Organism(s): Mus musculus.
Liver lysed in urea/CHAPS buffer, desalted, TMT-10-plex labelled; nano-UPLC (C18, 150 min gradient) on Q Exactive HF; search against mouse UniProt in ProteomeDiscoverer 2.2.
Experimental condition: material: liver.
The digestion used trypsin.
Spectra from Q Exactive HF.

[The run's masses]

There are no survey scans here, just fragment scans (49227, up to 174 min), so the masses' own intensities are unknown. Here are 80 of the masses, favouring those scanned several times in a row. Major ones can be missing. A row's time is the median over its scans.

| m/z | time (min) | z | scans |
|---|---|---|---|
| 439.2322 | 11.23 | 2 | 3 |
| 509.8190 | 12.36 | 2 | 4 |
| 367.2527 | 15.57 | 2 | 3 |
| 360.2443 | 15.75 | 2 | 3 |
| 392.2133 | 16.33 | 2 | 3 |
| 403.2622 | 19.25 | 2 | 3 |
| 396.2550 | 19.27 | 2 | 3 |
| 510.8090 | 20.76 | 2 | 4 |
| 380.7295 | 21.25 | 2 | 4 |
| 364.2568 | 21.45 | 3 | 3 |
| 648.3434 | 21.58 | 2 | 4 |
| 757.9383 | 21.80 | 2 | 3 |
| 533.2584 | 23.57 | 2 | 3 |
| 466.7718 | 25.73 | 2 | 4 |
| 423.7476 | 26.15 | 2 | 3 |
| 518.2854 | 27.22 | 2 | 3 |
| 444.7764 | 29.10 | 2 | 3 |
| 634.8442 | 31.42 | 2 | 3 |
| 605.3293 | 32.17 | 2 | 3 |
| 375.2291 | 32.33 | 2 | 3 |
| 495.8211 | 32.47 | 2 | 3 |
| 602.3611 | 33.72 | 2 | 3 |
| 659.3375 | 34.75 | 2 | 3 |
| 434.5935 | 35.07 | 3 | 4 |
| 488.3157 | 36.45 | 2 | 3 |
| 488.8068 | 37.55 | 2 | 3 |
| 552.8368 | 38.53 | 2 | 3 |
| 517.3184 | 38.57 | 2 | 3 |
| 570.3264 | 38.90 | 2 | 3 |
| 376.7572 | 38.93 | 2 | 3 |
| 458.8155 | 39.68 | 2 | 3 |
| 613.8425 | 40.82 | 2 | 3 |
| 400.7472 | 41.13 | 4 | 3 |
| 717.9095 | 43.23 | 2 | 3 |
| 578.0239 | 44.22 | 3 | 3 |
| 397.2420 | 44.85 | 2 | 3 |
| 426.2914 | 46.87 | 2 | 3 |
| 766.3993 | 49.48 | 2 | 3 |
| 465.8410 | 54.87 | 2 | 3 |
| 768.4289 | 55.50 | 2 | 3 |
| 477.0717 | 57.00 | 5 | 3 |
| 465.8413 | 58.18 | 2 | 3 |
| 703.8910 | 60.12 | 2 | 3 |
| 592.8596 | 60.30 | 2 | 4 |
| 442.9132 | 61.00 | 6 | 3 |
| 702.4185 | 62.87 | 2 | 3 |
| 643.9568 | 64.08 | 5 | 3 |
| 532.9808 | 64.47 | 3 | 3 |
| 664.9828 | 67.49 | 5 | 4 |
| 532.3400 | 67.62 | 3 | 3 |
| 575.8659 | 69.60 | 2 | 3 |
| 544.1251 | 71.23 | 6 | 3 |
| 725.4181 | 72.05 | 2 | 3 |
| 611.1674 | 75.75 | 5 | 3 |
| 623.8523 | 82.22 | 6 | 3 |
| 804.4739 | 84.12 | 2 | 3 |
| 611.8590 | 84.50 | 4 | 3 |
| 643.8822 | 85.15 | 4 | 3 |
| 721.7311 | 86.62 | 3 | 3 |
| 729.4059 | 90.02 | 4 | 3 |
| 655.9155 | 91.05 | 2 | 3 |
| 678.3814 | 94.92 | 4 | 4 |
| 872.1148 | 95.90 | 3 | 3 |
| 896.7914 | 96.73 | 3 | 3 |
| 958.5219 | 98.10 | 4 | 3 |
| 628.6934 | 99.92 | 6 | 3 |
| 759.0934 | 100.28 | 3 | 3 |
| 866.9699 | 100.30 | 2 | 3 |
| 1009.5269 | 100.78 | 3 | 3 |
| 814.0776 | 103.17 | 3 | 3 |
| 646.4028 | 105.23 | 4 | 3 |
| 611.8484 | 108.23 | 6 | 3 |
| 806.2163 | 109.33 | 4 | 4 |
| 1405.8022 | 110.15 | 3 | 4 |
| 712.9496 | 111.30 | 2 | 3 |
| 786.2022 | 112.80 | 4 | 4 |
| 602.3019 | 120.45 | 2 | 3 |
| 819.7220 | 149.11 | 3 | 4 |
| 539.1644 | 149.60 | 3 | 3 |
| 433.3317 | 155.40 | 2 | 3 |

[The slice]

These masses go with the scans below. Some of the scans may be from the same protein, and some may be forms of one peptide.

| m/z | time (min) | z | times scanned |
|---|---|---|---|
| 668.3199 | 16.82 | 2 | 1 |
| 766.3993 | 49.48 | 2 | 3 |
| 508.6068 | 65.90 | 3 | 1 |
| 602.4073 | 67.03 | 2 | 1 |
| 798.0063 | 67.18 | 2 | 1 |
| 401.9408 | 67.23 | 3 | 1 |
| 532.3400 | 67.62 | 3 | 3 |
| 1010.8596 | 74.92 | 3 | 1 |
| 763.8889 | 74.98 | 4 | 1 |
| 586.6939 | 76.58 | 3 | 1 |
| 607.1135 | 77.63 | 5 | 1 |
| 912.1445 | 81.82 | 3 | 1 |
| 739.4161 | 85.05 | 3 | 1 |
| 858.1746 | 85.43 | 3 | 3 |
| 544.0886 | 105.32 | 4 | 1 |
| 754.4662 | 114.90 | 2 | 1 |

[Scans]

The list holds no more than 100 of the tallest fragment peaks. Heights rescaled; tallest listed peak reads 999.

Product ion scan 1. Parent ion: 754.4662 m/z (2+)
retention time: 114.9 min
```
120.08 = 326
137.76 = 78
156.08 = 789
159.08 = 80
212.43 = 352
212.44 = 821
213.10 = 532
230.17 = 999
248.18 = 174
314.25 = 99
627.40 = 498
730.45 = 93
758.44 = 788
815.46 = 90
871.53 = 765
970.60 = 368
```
Peptide candidates:
1) (tmt)-LLGNMIVIVLGH 0.99
Protein: Hemoglobin subunit beta-1 (Hbb-b1, P02088) (or a close relative)
Labelled peaks:
156.08  y1
213.10  y2
627.40  b4
758.44  b5
871.53  b6
970.60  b7
730.45  a5
230.17  tag ion

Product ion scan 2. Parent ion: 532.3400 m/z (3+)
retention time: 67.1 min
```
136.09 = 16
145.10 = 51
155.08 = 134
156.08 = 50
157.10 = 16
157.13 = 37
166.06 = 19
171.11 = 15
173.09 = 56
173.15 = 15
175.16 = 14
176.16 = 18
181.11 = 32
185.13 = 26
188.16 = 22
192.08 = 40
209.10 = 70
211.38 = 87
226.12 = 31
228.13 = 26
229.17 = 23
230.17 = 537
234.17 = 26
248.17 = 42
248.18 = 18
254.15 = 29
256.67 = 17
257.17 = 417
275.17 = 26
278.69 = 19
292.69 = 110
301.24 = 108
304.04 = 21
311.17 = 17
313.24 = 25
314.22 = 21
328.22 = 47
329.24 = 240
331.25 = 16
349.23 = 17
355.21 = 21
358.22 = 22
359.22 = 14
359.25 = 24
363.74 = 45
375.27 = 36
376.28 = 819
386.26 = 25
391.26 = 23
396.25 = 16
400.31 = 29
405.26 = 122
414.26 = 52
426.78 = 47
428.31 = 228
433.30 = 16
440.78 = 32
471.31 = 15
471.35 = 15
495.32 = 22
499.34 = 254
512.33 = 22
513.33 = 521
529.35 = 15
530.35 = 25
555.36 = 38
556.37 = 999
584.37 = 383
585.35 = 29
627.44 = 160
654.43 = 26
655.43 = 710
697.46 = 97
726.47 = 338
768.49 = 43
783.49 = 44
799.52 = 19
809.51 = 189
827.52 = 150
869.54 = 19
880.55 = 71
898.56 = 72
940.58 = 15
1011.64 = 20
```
Peptide candidates:
1) (tmt)-VVAGVATALAHK(tmt) 0.99
Protein: Hemoglobin subunit beta-1 (Hbb-b1, P02088) (or a close relative)
Labelled peaks:
376.28  y1
513.33  y2
257.17  y2++
584.37  y3
292.69  y3++
697.46  y4
349.23  y4++
768.49  y5
869.54  y6
940.58  y7
329.24  b1
428.31  b2
499.34  b3
556.37  b4
655.43  b5
726.47  b6
827.52  b7
898.56  b8
1011.64  b9
359.25  y1-NH3
495.32  y2-H2O
809.51  b7-H2O
880.55  b8-H2O
301.24  a1
400.31  a2
471.35  a3
627.44  a5
799.52  a7
145.10  int. AT-CO
155.08  int. AT-H2O
157.10  int. GV
157.13  int. AL-CO
171.11  int. VA
173.09  int. AT
181.11  int. AH-CO
185.13  int. AL
209.10  int. AH
228.13  int. VAG
230.17  tag ion

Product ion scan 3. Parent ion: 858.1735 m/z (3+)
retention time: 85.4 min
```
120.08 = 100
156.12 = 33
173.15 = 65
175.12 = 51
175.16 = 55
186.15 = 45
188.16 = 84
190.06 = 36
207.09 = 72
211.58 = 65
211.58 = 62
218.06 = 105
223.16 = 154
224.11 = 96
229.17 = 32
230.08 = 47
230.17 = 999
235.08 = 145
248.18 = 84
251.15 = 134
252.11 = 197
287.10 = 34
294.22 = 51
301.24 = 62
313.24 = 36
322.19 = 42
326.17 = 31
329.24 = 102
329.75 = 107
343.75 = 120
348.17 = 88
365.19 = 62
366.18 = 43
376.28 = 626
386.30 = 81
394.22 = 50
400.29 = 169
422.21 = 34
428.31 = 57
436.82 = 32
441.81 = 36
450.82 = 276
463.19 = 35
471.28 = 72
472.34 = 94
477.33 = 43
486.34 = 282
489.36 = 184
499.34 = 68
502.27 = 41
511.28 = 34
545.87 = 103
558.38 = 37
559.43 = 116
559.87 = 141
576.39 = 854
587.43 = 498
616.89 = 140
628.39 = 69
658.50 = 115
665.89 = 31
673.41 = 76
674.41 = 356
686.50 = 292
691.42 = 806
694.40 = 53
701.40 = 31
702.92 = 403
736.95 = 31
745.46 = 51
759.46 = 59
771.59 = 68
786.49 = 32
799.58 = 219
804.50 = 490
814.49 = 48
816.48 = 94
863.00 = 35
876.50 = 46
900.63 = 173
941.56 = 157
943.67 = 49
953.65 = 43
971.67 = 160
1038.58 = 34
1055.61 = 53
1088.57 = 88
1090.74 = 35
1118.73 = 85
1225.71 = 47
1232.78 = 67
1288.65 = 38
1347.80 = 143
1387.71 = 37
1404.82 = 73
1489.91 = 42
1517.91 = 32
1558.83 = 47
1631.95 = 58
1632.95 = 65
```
Peptide candidates:
1) (tmt)-K(tmt)VITAFNDGLNHLDSLK(tmt) 0.99
Protein: Hemoglobin subunit beta-1 (Hbb-b1, P02088) (or a close relative)
Labelled peaks:
376.28  y1
489.36  y2
576.39  y3
691.42  y4
804.50  y5
941.56  y6
471.28  y6++
1055.61  y7
1225.71  y9
587.43  b1
294.22  b1++
686.50  b2
343.75  b2++
799.58  b3
400.29  b3++
900.63  b4
450.82  b4++
971.67  b5
486.34  b5++
1118.73  b6
559.87  b6++
1232.78  b7
616.89  b7++
1347.80  b8
674.41  b8++
1404.82  b9
702.92  b9++
1517.91  b10
759.46  b10++
1631.95  b11
816.48  b11++
558.38  y3-H2O
673.41  y4-H2O
786.49  y5-H2O
1038.58  y7-NH3
441.81  b4-H2O++
953.65  b5-H2O
477.33  b5-H2O++
665.89  b8-NH3++
694.40  b9-NH3++
876.50  b12-NH3++
559.43  a1
658.50  a2
771.59  a3
943.67  a5
1090.74  a6
1489.91  a10
223.16  int. HL-CO
224.11  int. NH-CO
230.08  int. ND
251.15  int. HL
252.11  int. NH
287.10  int. NDG
365.19  int. LNH
366.18  int. HLD
422.21  int. GLNH
120.08  F immonium
230.17  tag ion
1632.95  b11 iso1

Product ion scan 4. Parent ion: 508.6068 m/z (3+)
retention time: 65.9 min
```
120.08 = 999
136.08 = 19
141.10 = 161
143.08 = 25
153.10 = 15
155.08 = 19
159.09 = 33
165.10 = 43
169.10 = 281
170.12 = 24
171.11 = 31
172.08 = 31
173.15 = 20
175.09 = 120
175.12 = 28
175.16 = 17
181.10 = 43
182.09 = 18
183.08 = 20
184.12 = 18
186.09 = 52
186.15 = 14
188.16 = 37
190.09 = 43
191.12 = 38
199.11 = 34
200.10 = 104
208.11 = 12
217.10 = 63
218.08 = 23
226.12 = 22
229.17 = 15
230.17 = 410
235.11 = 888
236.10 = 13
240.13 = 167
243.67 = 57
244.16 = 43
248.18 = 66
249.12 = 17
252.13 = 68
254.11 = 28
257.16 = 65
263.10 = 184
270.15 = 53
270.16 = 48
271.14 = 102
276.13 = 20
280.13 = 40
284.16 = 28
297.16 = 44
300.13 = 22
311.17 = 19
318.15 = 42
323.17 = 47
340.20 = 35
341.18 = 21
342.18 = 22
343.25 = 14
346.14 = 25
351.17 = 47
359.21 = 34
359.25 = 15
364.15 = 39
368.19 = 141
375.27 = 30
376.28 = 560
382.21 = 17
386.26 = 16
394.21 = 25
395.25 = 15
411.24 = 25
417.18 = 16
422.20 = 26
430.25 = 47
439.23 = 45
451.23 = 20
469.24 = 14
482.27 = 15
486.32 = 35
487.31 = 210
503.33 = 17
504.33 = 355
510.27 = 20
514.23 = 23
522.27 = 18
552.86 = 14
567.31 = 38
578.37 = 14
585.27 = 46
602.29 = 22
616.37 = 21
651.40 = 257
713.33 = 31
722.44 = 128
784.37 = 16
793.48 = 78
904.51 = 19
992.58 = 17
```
Peptide candidates:
1) DFTPAAQAAFQK(tmt) 0.99
Protein: Hemoglobin subunit beta-1 (Hbb-b1, P02088) (or a close relative)
Labelled peaks:
376.28  y1
504.33  y2
651.40  y3
722.44  y4
793.48  y5
992.58  y7
263.10  b2
364.15  b3
359.25  y1-NH3
486.32  y2-H2O
487.31  y2-NH3
244.16  y2-NH3++
904.51  y6-NH3
346.14  b3-H2O
514.23  b5-H2O
585.27  b6-H2O
713.33  b7-H2O
784.37  b8-H2O
235.11  a2
141.10  int. PA-CO
143.08  int. AA
169.10  int. PA
171.11  int. TP-CO
181.10  int. TP-H2O
199.11  int. TP
200.10  int. AQ
240.13  int. PAA
249.12  int. FT
252.13  int. TPA-H2O
270.15  int. TPA
271.14  int. AAQ
276.13  int. FQ
341.18  int. TPAA
342.18  int. AAQA
368.19  int. PAAQ
439.23  int. PAAQA
510.27  int. PAAQAA
120.08  F immonium
230.17  tag ion

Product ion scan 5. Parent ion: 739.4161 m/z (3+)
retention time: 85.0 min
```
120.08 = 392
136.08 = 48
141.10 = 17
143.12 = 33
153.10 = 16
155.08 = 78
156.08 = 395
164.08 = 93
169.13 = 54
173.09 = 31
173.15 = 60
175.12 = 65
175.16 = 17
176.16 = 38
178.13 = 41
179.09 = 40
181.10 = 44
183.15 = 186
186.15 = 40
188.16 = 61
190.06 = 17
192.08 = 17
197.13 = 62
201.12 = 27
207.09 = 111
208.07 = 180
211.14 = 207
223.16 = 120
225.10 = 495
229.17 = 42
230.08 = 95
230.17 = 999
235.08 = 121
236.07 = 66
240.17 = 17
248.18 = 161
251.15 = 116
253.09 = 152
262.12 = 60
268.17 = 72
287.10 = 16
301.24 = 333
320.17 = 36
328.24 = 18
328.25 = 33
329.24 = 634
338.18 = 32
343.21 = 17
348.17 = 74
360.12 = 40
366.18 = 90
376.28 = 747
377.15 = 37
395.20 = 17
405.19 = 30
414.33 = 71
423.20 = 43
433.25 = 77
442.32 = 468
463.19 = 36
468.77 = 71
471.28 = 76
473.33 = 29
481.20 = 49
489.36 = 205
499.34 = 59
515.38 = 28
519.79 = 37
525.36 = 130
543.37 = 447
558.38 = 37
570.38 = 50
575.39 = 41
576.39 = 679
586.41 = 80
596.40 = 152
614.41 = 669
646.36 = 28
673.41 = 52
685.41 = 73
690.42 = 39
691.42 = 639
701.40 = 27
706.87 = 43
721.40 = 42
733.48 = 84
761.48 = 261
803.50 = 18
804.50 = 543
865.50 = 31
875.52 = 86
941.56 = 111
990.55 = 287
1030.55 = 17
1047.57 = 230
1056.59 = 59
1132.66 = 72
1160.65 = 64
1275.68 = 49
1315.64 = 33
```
Against scan 3, this peptide measures about 356.27 Da lighter. The peaks in common include scan 3's y1, y2, y3, y4, y5, y6 and y6++. Shifted by that mass: that scan's b11 to 1275.68 (b10 here).
Peptide candidates:
1) (tmt)-VITAFNDGLN(deam)HLDSLK(tmt) 0.99
Protein: Hemoglobin subunit beta-1 (Hbb-b1, P02088) (or a close relative)
Labelled peaks:
376.28  y1
489.36  y2
576.39  y3
691.42  y4
804.50  y5
941.56  y6
471.28  y6++
1056.59  y7
329.24  b1
442.32  b2
543.37  b3
614.41  b4
761.48  b5
875.52  b6
990.55  b7
1047.57  b8
1160.65  b9
1275.68  b10
706.87  b11++
558.38  y3-H2O
673.41  y4-H2O
519.79  y7-H2O++
525.36  b3-H2O
596.40  b4-H2O
1030.55  b8-NH3
301.24  a1
414.33  a2
515.38  a3
586.41  a4
733.48  a5
1132.66  a9
155.08  int. TA-H2O
173.09  int. TA
201.12  int. SL
223.16  int. HL-CO
225.10  int. N(deam)H-CO
230.08  int. ND
251.15  int. HL
253.09  int. N(deam)H
262.12  int. FN
287.10  int. NDG
366.18  int. LN(deam)H
377.15  int. FND
423.20  int. GLN(deam)H
481.20  int. N(deam)HLD
120.08  F immonium
230.17  tag ion

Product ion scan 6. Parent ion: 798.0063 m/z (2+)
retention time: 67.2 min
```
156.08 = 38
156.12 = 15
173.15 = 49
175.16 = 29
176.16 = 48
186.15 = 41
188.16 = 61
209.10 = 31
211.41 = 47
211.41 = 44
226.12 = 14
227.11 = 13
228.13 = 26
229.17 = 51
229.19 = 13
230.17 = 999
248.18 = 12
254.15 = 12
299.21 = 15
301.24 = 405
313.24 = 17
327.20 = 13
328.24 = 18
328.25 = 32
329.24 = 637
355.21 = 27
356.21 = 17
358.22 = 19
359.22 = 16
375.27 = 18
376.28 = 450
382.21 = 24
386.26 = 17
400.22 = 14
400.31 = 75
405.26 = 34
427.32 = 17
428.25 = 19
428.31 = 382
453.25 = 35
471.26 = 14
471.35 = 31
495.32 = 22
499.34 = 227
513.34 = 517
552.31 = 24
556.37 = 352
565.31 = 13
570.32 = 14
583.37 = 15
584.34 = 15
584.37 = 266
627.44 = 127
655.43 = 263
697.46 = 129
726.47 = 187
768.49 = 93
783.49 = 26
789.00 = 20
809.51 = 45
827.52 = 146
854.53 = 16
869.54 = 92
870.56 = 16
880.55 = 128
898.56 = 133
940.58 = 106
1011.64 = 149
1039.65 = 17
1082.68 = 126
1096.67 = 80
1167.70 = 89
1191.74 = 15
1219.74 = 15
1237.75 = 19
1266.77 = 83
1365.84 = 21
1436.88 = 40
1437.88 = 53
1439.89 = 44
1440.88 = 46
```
The same neutral mass as scan 2, in a different charge state and at about the same time. Shared peaks include that scan's b9, y1, y2, y3, y4, y5, y6 and y7.
Peptide candidates:
1) (tmt)-VVAGVATALAHK(tmt) 0.99
Protein: Hemoglobin subunit beta-1 (Hbb-b1, P02088) (or a close relative)
Labelled peaks:
376.28  y1
513.34  y2
584.37  y3
697.46  y4
768.49  y5
869.54  y6
940.58  y7
1039.65  y8
1096.67  y9
1167.70  y10
1266.77  y11
329.24  b1
428.31  b2
499.34  b3
556.37  b4
655.43  b5
726.47  b6
827.52  b7
898.56  b8
1011.64  b9
1082.68  b10
1219.74  b11
495.32  y2-H2O
809.51  b7-H2O
880.55  b8-H2O
301.24  a1
400.31  a2
471.35  a3
627.44  a5
870.56  a8
1191.74  a11
789.00  p-H2O++
209.10  int. AH
228.13  int. VAG
327.20  int. VAGV
230.17  tag ion

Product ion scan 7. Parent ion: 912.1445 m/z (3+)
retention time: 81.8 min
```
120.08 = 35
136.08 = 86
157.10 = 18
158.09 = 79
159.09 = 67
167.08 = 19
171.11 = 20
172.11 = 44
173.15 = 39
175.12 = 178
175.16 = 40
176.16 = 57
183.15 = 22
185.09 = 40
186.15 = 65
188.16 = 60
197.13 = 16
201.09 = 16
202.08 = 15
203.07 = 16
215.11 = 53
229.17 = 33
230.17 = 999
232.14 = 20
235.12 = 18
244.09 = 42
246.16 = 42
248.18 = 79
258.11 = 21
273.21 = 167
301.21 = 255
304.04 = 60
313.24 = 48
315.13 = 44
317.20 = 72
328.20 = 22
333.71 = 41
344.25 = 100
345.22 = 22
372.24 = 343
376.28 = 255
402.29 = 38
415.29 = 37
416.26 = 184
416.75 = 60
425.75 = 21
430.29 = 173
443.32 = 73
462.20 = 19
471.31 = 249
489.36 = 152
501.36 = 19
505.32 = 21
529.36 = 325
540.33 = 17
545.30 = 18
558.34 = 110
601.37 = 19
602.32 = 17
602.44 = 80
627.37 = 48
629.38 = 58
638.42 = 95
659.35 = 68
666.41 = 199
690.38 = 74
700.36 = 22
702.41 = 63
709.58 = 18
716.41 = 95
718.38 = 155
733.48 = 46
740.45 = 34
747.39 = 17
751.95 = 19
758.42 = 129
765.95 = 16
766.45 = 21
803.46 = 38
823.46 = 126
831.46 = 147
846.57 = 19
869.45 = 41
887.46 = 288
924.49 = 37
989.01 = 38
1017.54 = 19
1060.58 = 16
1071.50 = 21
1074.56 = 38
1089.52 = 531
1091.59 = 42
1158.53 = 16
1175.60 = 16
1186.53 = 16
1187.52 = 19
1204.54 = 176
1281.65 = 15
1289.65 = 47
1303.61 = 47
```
Peptide candidates:
1) (tmt)-AAVSC(cam)LWGK(tmt)VN(deam)SDEVGGEALGR 0.99
Protein: Hemoglobin subunit beta-1 (Hbb-b1, P02088) (or a close relative)
Labelled peaks:
175.12  y1
232.14  y2
345.22  y3
416.26  y4
545.30  y5
602.32  y6
659.35  y7
758.42  y8
887.46  y9
1089.52  y11
1204.54  y12
1303.61  y13
301.21  b1
372.24  b2
471.31  b3
558.34  b4
718.38  b5
831.46  b6
1017.54  b7
1074.56  b8
716.41  b9++
765.95  b10++
823.46  b11++
924.49  b13++
989.01  b14++
158.09  y1-NH3
215.11  y2-NH3
328.20  y3-NH3
869.45  y9-H2O
1071.50  y11-H2O
1186.53  y12-H2O
1187.52  y12-NH3
540.33  b4-H2O
700.36  b5-H2O
273.21  a1
344.25  a2
443.32  a3
690.38  a5
803.46  a6
157.10  int. VG
171.11  int. AV
201.09  int. EA
203.07  int. N(deam)S
244.09  int. GGE
258.11  int. GEA
315.13  int. GGEA
415.29  int. GK(tmt)
601.37  int. WGK(tmt)
629.38  int. GK(tmt)VN(deam)
159.09  W immonium
230.17  tag ion
766.45  b10++ iso1

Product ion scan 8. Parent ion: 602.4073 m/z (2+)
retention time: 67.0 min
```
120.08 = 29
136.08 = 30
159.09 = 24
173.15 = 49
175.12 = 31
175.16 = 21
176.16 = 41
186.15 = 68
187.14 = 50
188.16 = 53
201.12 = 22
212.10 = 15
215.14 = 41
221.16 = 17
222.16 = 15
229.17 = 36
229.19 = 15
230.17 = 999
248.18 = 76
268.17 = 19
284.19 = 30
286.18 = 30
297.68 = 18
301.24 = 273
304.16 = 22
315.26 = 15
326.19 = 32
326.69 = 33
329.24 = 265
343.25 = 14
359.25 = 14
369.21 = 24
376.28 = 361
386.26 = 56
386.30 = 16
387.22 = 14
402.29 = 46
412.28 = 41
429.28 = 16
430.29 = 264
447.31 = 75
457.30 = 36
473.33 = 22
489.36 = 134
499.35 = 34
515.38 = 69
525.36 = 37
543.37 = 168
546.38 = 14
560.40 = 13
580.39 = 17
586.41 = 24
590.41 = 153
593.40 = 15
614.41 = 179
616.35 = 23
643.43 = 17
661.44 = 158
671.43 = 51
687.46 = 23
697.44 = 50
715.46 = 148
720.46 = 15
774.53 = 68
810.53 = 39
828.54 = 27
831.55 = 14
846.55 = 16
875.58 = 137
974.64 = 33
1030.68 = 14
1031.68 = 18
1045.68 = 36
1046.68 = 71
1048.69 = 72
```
Peptide candidates:
1) (tmt)-VTLATLK(tmt) 0.99
Protein: Nucleophosmin (Npm1, Q61937)
Labelled peaks:
376.28  y1
489.36  y2
590.41  y3
661.44  y4
774.53  y5
875.58  y6
329.24  b1
430.29  b2
543.37  b3
614.41  b4
715.46  b5
828.54  b6
359.25  y1-NH3
643.43  y4-H2O
429.28  y6-H2O++
412.28  b2-H2O
525.36  b3-H2O
697.44  b5-H2O
810.53  b6-H2O
301.24  a1
402.29  a2
515.38  a3
586.41  a4
687.46  a5
593.40  p-H2O++
187.14  int. TL-CO
215.14  int. TL
268.17  int. TLA-H2O
286.18  int. TLA
387.22  int. TLAT
230.17  tag ion

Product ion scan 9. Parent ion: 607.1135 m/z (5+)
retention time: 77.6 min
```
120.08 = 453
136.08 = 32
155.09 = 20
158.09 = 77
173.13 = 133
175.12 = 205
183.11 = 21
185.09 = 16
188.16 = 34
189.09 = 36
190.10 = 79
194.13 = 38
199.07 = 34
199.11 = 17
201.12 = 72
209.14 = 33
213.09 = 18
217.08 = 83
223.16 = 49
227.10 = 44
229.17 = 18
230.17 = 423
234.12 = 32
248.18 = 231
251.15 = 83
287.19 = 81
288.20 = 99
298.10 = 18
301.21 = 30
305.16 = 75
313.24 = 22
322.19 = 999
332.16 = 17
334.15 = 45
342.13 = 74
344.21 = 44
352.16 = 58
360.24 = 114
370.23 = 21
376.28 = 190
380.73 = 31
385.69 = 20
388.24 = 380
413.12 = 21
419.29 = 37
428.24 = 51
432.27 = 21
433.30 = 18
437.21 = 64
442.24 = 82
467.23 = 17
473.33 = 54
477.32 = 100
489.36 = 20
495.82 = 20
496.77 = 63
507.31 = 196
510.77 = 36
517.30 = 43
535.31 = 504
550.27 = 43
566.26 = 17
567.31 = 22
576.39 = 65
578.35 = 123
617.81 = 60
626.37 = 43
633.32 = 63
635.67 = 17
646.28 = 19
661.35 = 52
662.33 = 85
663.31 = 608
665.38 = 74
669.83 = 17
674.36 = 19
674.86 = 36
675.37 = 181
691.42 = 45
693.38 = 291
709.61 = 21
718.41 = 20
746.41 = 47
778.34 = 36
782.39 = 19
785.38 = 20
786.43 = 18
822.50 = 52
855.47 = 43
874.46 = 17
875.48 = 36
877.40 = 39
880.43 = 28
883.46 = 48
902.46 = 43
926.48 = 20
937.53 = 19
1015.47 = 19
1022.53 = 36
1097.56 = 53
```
Peptide candidates:
1) (tmt)-GTFASLSELHC(cam)DK(tmt)LHVDPEN(deam)FR 0.99
Protein: Hemoglobin subunit beta-1 (Hbb-b1, P02088) (or a close relative)
Labelled peaks:
175.12  y1
322.19  y2
437.21  y3
566.26  y4
663.31  y5
332.16  y5++
778.34  y6
877.40  y7
880.43  y12++
287.19  b1
388.24  b2
535.31  b3
693.38  b5
1022.53  b8
635.67  b13+++
158.09  y1-NH3
305.16  y2-NH3
646.28  y5-NH3
370.23  b2-H2O
517.30  b3-H2O
675.37  b5-H2O
875.48  b7-H2O
360.24  a2
507.31  a3
665.38  a5
173.13  int. SL-CO
183.11  int. SL-H2O
185.09  int. DP-CO
189.09  int. SE-CO
199.07  int. SE-H2O
199.11  int. PE-CO
201.12  int. SL
213.09  int. DP
217.08  int. SE
223.16  int. LH-CO
227.10  int. PE
251.15  int. LH
298.10  int. HC(cam)
342.13  int. DPE
352.16  int. HVD
413.12  int. HC(cam)D
467.23  int. SELH
633.32  int. C(cam)DK(tmt)
746.41  int. C(cam)DK(tmt)L
120.08  F immonium
230.17  tag ion

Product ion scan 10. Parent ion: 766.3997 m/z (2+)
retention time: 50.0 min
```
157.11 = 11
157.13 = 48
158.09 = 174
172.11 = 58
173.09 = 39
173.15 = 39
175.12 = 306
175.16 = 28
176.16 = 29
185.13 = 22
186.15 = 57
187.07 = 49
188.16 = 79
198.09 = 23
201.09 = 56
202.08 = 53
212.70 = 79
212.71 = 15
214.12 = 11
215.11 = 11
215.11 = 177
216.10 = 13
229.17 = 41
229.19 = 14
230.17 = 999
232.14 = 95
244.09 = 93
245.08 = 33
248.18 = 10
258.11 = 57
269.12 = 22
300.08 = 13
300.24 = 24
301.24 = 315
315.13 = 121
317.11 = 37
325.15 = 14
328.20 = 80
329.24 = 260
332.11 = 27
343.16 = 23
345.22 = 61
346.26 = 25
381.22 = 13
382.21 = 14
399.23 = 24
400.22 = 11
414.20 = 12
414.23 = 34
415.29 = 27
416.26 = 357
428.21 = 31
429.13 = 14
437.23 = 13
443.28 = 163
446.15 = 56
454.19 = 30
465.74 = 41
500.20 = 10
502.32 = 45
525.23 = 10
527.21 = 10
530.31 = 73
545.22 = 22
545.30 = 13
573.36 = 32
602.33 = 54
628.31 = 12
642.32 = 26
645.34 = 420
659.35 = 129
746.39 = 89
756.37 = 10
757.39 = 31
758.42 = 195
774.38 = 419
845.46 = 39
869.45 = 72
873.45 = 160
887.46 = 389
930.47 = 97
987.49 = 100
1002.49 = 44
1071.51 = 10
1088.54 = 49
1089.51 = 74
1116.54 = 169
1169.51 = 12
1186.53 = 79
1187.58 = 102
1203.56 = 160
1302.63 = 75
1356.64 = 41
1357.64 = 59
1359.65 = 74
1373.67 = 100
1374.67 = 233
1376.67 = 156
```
Compared with scan 7, the neutral mass is about 1202.63 Da lighter. The peaks in common include that scan's y3, y4, y5, y6, y7, y8, y9 and y11.
Peptide candidates:
1) (tmt)-VNSDEVGGEALGR 0.99
Protein: Hemoglobin subunit beta-1 (Hbb-b1, P02088) (or a close relative)
Labelled peaks:
175.12  y1
232.14  y2
345.22  y3
416.26  y4
545.30  y5
602.33  y6
659.35  y7
758.42  y8
887.46  y9
1002.49  y10
1089.51  y11
1203.56  y12
329.24  b1
443.28  b2
530.31  b3
645.34  b4
774.38  b5
873.45  b6
930.47  b7
987.49  b8
1116.54  b9
1187.58  b10
157.11  y1-H2O
158.09  y1-NH3
215.11  y2-NH3
328.20  y3-NH3
399.23  y4-NH3
642.32  y7-NH3
869.45  y9-H2O
1071.51  y11-H2O
1186.53  y12-NH3
628.31  b4-NH3
756.37  b5-H2O
301.24  a1
415.29  a2
502.32  a3
746.39  a5
845.46  a6
1088.54  a9
757.39  p-H2O++
157.13  int. AL-CO
173.09  int. EA-CO
185.13  int. AL
187.07  int. GE
201.09  int. EA
202.08  int. NS
214.12  int. VGG
244.09  int. GGE
245.08  int. DE
258.11  int. GEA
315.13  int. GGEA
317.11  int. NSD
332.11  int. SDE
343.16  int. EVGG
446.15  int. NSDE
230.17  tag ion

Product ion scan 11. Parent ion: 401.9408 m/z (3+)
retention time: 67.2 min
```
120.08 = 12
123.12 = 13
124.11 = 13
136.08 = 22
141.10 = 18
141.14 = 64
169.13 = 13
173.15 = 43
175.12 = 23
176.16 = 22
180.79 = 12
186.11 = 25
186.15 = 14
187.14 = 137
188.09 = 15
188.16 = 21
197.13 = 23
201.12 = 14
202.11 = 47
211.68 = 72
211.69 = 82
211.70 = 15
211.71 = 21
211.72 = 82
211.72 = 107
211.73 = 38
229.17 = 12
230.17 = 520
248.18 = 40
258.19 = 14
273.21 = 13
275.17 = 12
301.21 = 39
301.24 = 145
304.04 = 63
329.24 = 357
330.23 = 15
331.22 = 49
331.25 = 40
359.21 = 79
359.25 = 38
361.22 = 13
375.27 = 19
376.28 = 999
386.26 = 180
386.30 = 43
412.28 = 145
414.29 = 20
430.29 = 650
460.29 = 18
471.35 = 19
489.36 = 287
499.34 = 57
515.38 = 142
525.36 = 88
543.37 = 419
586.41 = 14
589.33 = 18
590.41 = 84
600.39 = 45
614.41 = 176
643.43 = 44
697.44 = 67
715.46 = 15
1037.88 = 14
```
The same neutral mass as scan 8, in a different charge state and at about the same time. Shared peaks include scan 8's b1, b2, b3, b4, b5, y1, y2 and y3.
Peptide candidates:
1) (tmt)-VTLATLK(tmt) 0.98
Protein: Nucleophosmin (Npm1, Q61937)
Labelled peaks:
376.28  y1
489.36  y2
590.41  y3
329.24  b1
430.29  b2
543.37  b3
614.41  b4
715.46  b5
359.25  y1-NH3
471.35  y2-H2O
643.43  y4-H2O
412.28  b2-H2O
525.36  b3-H2O
697.44  b5-H2O
301.24  a1
515.38  a3
586.41  a4
230.17  tag ion

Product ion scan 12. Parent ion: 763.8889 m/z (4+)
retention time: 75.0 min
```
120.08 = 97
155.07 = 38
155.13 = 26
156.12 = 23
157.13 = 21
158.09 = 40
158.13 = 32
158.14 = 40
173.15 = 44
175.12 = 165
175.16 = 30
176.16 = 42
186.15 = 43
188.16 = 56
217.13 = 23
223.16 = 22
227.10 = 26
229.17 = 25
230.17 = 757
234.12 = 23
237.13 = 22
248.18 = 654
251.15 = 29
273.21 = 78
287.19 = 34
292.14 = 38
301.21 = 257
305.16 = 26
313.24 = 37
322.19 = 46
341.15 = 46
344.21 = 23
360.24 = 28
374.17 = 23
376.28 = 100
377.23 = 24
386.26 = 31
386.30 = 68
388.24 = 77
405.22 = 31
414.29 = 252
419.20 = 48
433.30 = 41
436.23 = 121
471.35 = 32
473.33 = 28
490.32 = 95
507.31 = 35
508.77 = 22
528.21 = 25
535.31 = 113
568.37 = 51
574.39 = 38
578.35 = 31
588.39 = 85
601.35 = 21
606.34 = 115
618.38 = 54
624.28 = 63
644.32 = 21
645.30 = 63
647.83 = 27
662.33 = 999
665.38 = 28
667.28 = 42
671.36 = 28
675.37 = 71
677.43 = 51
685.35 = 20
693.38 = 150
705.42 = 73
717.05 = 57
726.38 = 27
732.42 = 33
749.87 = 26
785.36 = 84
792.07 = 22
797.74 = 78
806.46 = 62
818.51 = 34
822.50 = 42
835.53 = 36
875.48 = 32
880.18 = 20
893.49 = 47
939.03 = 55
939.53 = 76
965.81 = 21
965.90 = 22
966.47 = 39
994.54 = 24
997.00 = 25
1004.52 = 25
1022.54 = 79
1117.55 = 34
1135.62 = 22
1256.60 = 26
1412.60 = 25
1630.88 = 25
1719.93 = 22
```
Relative to scan 9, the neutral mass is about 21.00 Da heavier. The peaks in common include scan 9's b1, b2, b3, b5, b8, y1 and y2.
Peptide candidates:
1) (tmt)-GTFASLSELHC(cam)DK(tmt)LHVDPENFR and a sodium ion in place of a proton (+21.982 Da), position not fixed by the fragments 0.90
Protein: Hemoglobin subunit beta-1 (Hbb-b1, P02088) (or a close relative)
Labelled peaks:
175.12  y1
322.19  y2
436.23  y3
662.33  y5
287.19  b1
388.24  b2
535.31  b3
606.34  b4
693.38  b5
806.46  b6
893.49  b7
1022.54  b8
1135.62  b9
785.36  b12++
726.38  b15+++
797.74  b17+++
158.09  y1-NH3
305.16  y2-NH3
419.20  y3-NH3
644.32  y5-H2O
645.30  y5-NH3
675.37  b5-H2O
875.48  b7-H2O
1004.52  b8-H2O
360.24  a2
507.31  a3
578.35  a4
665.38  a5
994.54  a8
341.15  int. PEN
120.08  F immonium
230.17  tag ion

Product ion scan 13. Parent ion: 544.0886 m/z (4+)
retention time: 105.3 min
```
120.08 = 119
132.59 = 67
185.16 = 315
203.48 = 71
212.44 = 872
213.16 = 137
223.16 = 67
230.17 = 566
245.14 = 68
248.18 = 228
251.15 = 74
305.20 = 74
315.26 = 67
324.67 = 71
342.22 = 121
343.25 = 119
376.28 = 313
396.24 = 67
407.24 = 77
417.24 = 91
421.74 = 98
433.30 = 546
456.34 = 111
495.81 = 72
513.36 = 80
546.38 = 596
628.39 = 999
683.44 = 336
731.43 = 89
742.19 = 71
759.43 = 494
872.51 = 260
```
Peptide candidates:
1) (tmt)-LLGN(deam)MIVIVLGHHLGK(tmt) 0.99
Protein: Hemoglobin subunit beta-1 (Hbb-b1, P02088) (or a close relative)
Labelled peaks:
376.28  y1
433.30  y2
546.38  y3
683.44  y4
342.22  y4++
495.81  y7++
343.25  b1
456.34  b2
513.36  b3
628.39  b4
759.43  b5
872.51  b6
315.26  a1
731.43  a5
185.16  int. IV-CO
213.16  int. IV
223.16  int. HL-CO
251.15  int. HL
407.24  int. VLGH
230.17  tag ion

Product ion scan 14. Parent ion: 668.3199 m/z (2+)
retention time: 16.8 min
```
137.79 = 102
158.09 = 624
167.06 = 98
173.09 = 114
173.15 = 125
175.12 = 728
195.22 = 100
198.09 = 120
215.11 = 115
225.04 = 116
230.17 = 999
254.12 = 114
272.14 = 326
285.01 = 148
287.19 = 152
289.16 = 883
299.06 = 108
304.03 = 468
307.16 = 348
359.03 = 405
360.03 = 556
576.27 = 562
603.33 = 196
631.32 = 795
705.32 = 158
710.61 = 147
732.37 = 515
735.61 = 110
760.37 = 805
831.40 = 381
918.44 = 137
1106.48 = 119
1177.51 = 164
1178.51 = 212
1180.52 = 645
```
Peptide candidates:
1) (tmt)-GGGTEEASEGGR 0.99
Protein: Gamma-taxilin (Txlng, Q8BHN1)
Labelled peaks:
175.12  y1
289.16  y3
576.27  y6
705.32  y7
287.19  b1
631.32  b5
760.37  b6
831.40  b7
918.44  b8
158.09  y1-NH3
215.11  y2-NH3
272.14  y3-NH3
603.33  a5
732.37  a6
230.17  tag ion

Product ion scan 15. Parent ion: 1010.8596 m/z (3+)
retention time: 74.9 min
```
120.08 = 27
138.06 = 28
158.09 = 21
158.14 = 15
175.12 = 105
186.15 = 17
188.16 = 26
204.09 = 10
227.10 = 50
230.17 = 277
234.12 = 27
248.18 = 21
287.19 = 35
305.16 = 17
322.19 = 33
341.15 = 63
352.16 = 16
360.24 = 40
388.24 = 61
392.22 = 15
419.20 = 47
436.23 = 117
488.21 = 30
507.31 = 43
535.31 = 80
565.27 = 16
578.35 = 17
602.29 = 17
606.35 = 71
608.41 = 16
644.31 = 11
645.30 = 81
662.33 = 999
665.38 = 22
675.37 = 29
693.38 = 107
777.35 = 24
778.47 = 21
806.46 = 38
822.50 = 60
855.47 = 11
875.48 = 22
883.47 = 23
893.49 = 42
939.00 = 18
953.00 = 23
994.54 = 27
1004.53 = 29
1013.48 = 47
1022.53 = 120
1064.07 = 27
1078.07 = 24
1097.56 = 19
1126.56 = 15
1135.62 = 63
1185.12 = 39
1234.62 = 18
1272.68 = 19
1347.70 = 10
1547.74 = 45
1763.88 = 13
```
Against scan 9, this peptide measures about 0.97 Da lighter. Recurring here: scan 9's b1, b2, b3, b5, b8, y1 and y2. Shifted by that mass: that scan's y3 to 436.23, y4 to 565.27, y5 to 662.33, y6 to 777.35.
Peptide candidates:
1) (tmt)-GTFASLSELHC(cam)DK(tmt)LHVDPENFR 0.99
Protein: Hemoglobin subunit beta-1 (Hbb-b1, P02088) (or a close relative)
Labelled peaks:
175.12  y1
322.19  y2
436.23  y3
565.27  y4
662.33  y5
777.35  y6
1013.48  y8
1126.56  y9
287.19  b1
388.24  b2
535.31  b3
606.35  b4
693.38  b5
806.46  b6
893.49  b7
1022.53  b8
1135.62  b9
1272.68  b10
1547.74  b12
953.00  b13++
1078.07  b15++
1185.12  b17++
158.09  y1-NH3
305.16  y2-NH3
419.20  y3-NH3
644.31  y5-H2O
645.30  y5-NH3
675.37  b5-H2O
875.48  b7-H2O
1004.53  b8-H2O
360.24  a2
507.31  a3
578.35  a4
665.38  a5
778.47  a6
994.54  a8
227.10  int. PE
341.15  int. PEN
352.16  int. HVD
488.21  int. PENF
608.41  int. K(tmt)LH
120.08  F immonium
230.17  tag ion

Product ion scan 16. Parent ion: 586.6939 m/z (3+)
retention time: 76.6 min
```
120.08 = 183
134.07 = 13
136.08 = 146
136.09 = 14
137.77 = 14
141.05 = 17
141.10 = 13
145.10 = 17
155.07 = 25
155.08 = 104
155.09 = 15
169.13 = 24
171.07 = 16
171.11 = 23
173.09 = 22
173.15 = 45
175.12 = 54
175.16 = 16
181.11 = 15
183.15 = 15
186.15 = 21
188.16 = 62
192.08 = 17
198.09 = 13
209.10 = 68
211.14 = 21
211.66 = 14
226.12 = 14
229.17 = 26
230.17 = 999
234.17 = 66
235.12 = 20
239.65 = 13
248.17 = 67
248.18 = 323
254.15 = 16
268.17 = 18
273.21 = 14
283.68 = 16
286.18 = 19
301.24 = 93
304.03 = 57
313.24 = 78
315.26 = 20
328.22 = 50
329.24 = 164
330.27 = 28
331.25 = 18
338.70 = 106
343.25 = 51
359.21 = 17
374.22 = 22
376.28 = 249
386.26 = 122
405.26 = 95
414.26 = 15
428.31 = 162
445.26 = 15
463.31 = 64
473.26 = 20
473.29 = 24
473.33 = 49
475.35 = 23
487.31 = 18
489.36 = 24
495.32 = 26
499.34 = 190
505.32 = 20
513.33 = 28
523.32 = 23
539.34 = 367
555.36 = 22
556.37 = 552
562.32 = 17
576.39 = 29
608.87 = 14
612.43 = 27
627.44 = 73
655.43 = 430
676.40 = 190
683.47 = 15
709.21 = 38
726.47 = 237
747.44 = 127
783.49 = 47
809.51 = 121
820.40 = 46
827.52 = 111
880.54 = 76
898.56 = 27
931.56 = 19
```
Relative to scan 2, this peptide measures about 163.06 Da heavier. Shared peaks include that scan's b1, b2, b3, b4, b5, b6, b7 and b8. Moved by the same mass, divided by the ion's charge: that scan's y1 to 539.34 (y2 here), y2 to 676.40 (y3 here), y2++ to 338.70 (y3++ here), y3 to 747.44 (y4 here), y3++ to 374.22 (y4++ here).
Peptide candidates:
1) (tmt)-VVAGVATALAHK(tmt)Y 0.99
Protein: Hemoglobin subunit beta-1 (Hbb-b1, P02088) (or a close relative)
Labelled peaks:
539.34  y2
676.40  y3
338.70  y3++
747.44  y4
374.22  y4++
931.56  y6
329.24  b1
428.31  b2
499.34  b3
556.37  b4
655.43  b5
726.47  b6
827.52  b7
898.56  b8
809.51  b7-H2O
880.54  b8-H2O
301.24  a1
627.44  a5
145.10  int. AT-CO
155.08  int. AT-H2O
171.11  int. VA
173.09  int. AT
181.11  int. AH-CO
209.10  int. AH
268.17  int. TAL-H2O
286.18  int. TAL
495.32  int. HK(tmt)
136.08  Y immonium
230.17  tag ion

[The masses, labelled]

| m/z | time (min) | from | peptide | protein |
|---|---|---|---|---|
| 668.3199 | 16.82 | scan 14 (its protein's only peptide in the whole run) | (tmt)-GGGTEEASEGGR | Txlng (rests on one peptide) |
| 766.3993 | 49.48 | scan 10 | (tmt)-VNSDEVGGEALGR | Hbb-b1 (or a close relative) |
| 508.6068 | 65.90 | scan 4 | DFTPAAQAAFQK(tmt) | Hbb-b1 (or a close relative) |
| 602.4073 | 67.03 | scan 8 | (tmt)-VTLATLK(tmt) | Npm1 |
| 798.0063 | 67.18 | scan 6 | (tmt)-VVAGVATALAHK(tmt) | Hbb-b1 (or a close relative) |
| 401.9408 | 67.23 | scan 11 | (tmt)-VTLATLK(tmt) | Npm1 |
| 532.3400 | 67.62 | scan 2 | (tmt)-VVAGVATALAHK(tmt) | Hbb-b1 (or a close relative) |
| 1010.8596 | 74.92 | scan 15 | (tmt)-GTFASLSELHC(cam)DK(tmt)LHVDPENFR | Hbb-b1 (or a close relative) |
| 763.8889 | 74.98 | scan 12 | (tmt)-GTFASLSELHC(cam)DK(tmt)LHVDPENFR with a sodium ion in place of a proton (+21.982 Da) (unlocalised) | Hbb-b1 (or a close relative) |
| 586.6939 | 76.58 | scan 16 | (tmt)-VVAGVATALAHK(tmt)Y | Hbb-b1 (or a close relative) |
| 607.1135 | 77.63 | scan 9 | (tmt)-GTFASLSELHC(cam)DK(tmt)LHVDPEN(deam)FR | Hbb-b1 (or a close relative) |
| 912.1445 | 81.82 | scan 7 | (tmt)-AAVSC(cam)LWGK(tmt)VN(deam)SDEVGGEALGR | Hbb-b1 (or a close relative) |
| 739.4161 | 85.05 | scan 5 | (tmt)-VITAFNDGLN(deam)HLDSLK(tmt) | Hbb-b1 (or a close relative) |
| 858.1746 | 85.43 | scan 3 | (tmt)-K(tmt)VITAFNDGLNHLDSLK(tmt) | Hbb-b1 (or a close relative) |
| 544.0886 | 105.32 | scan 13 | (tmt)-LLGN(deam)MIVIVLGHHLGK(tmt) | Hbb-b1 (or a close relative) |
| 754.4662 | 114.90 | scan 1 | (tmt)-LLGNMIVIVLGH | Hbb-b1 (or a close relative) |

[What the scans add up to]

- Scans 1, 2, 3, 4, 5, 6, 7, 9, 10, 12, 13, 15 and 16: 10 peptides of Hemoglobin subunit beta-1 (Hbb-b1, P02088). These scans cover residues 10-31 and 67-146 of its 147 residues. 4 of the peptides could also come from a close relative.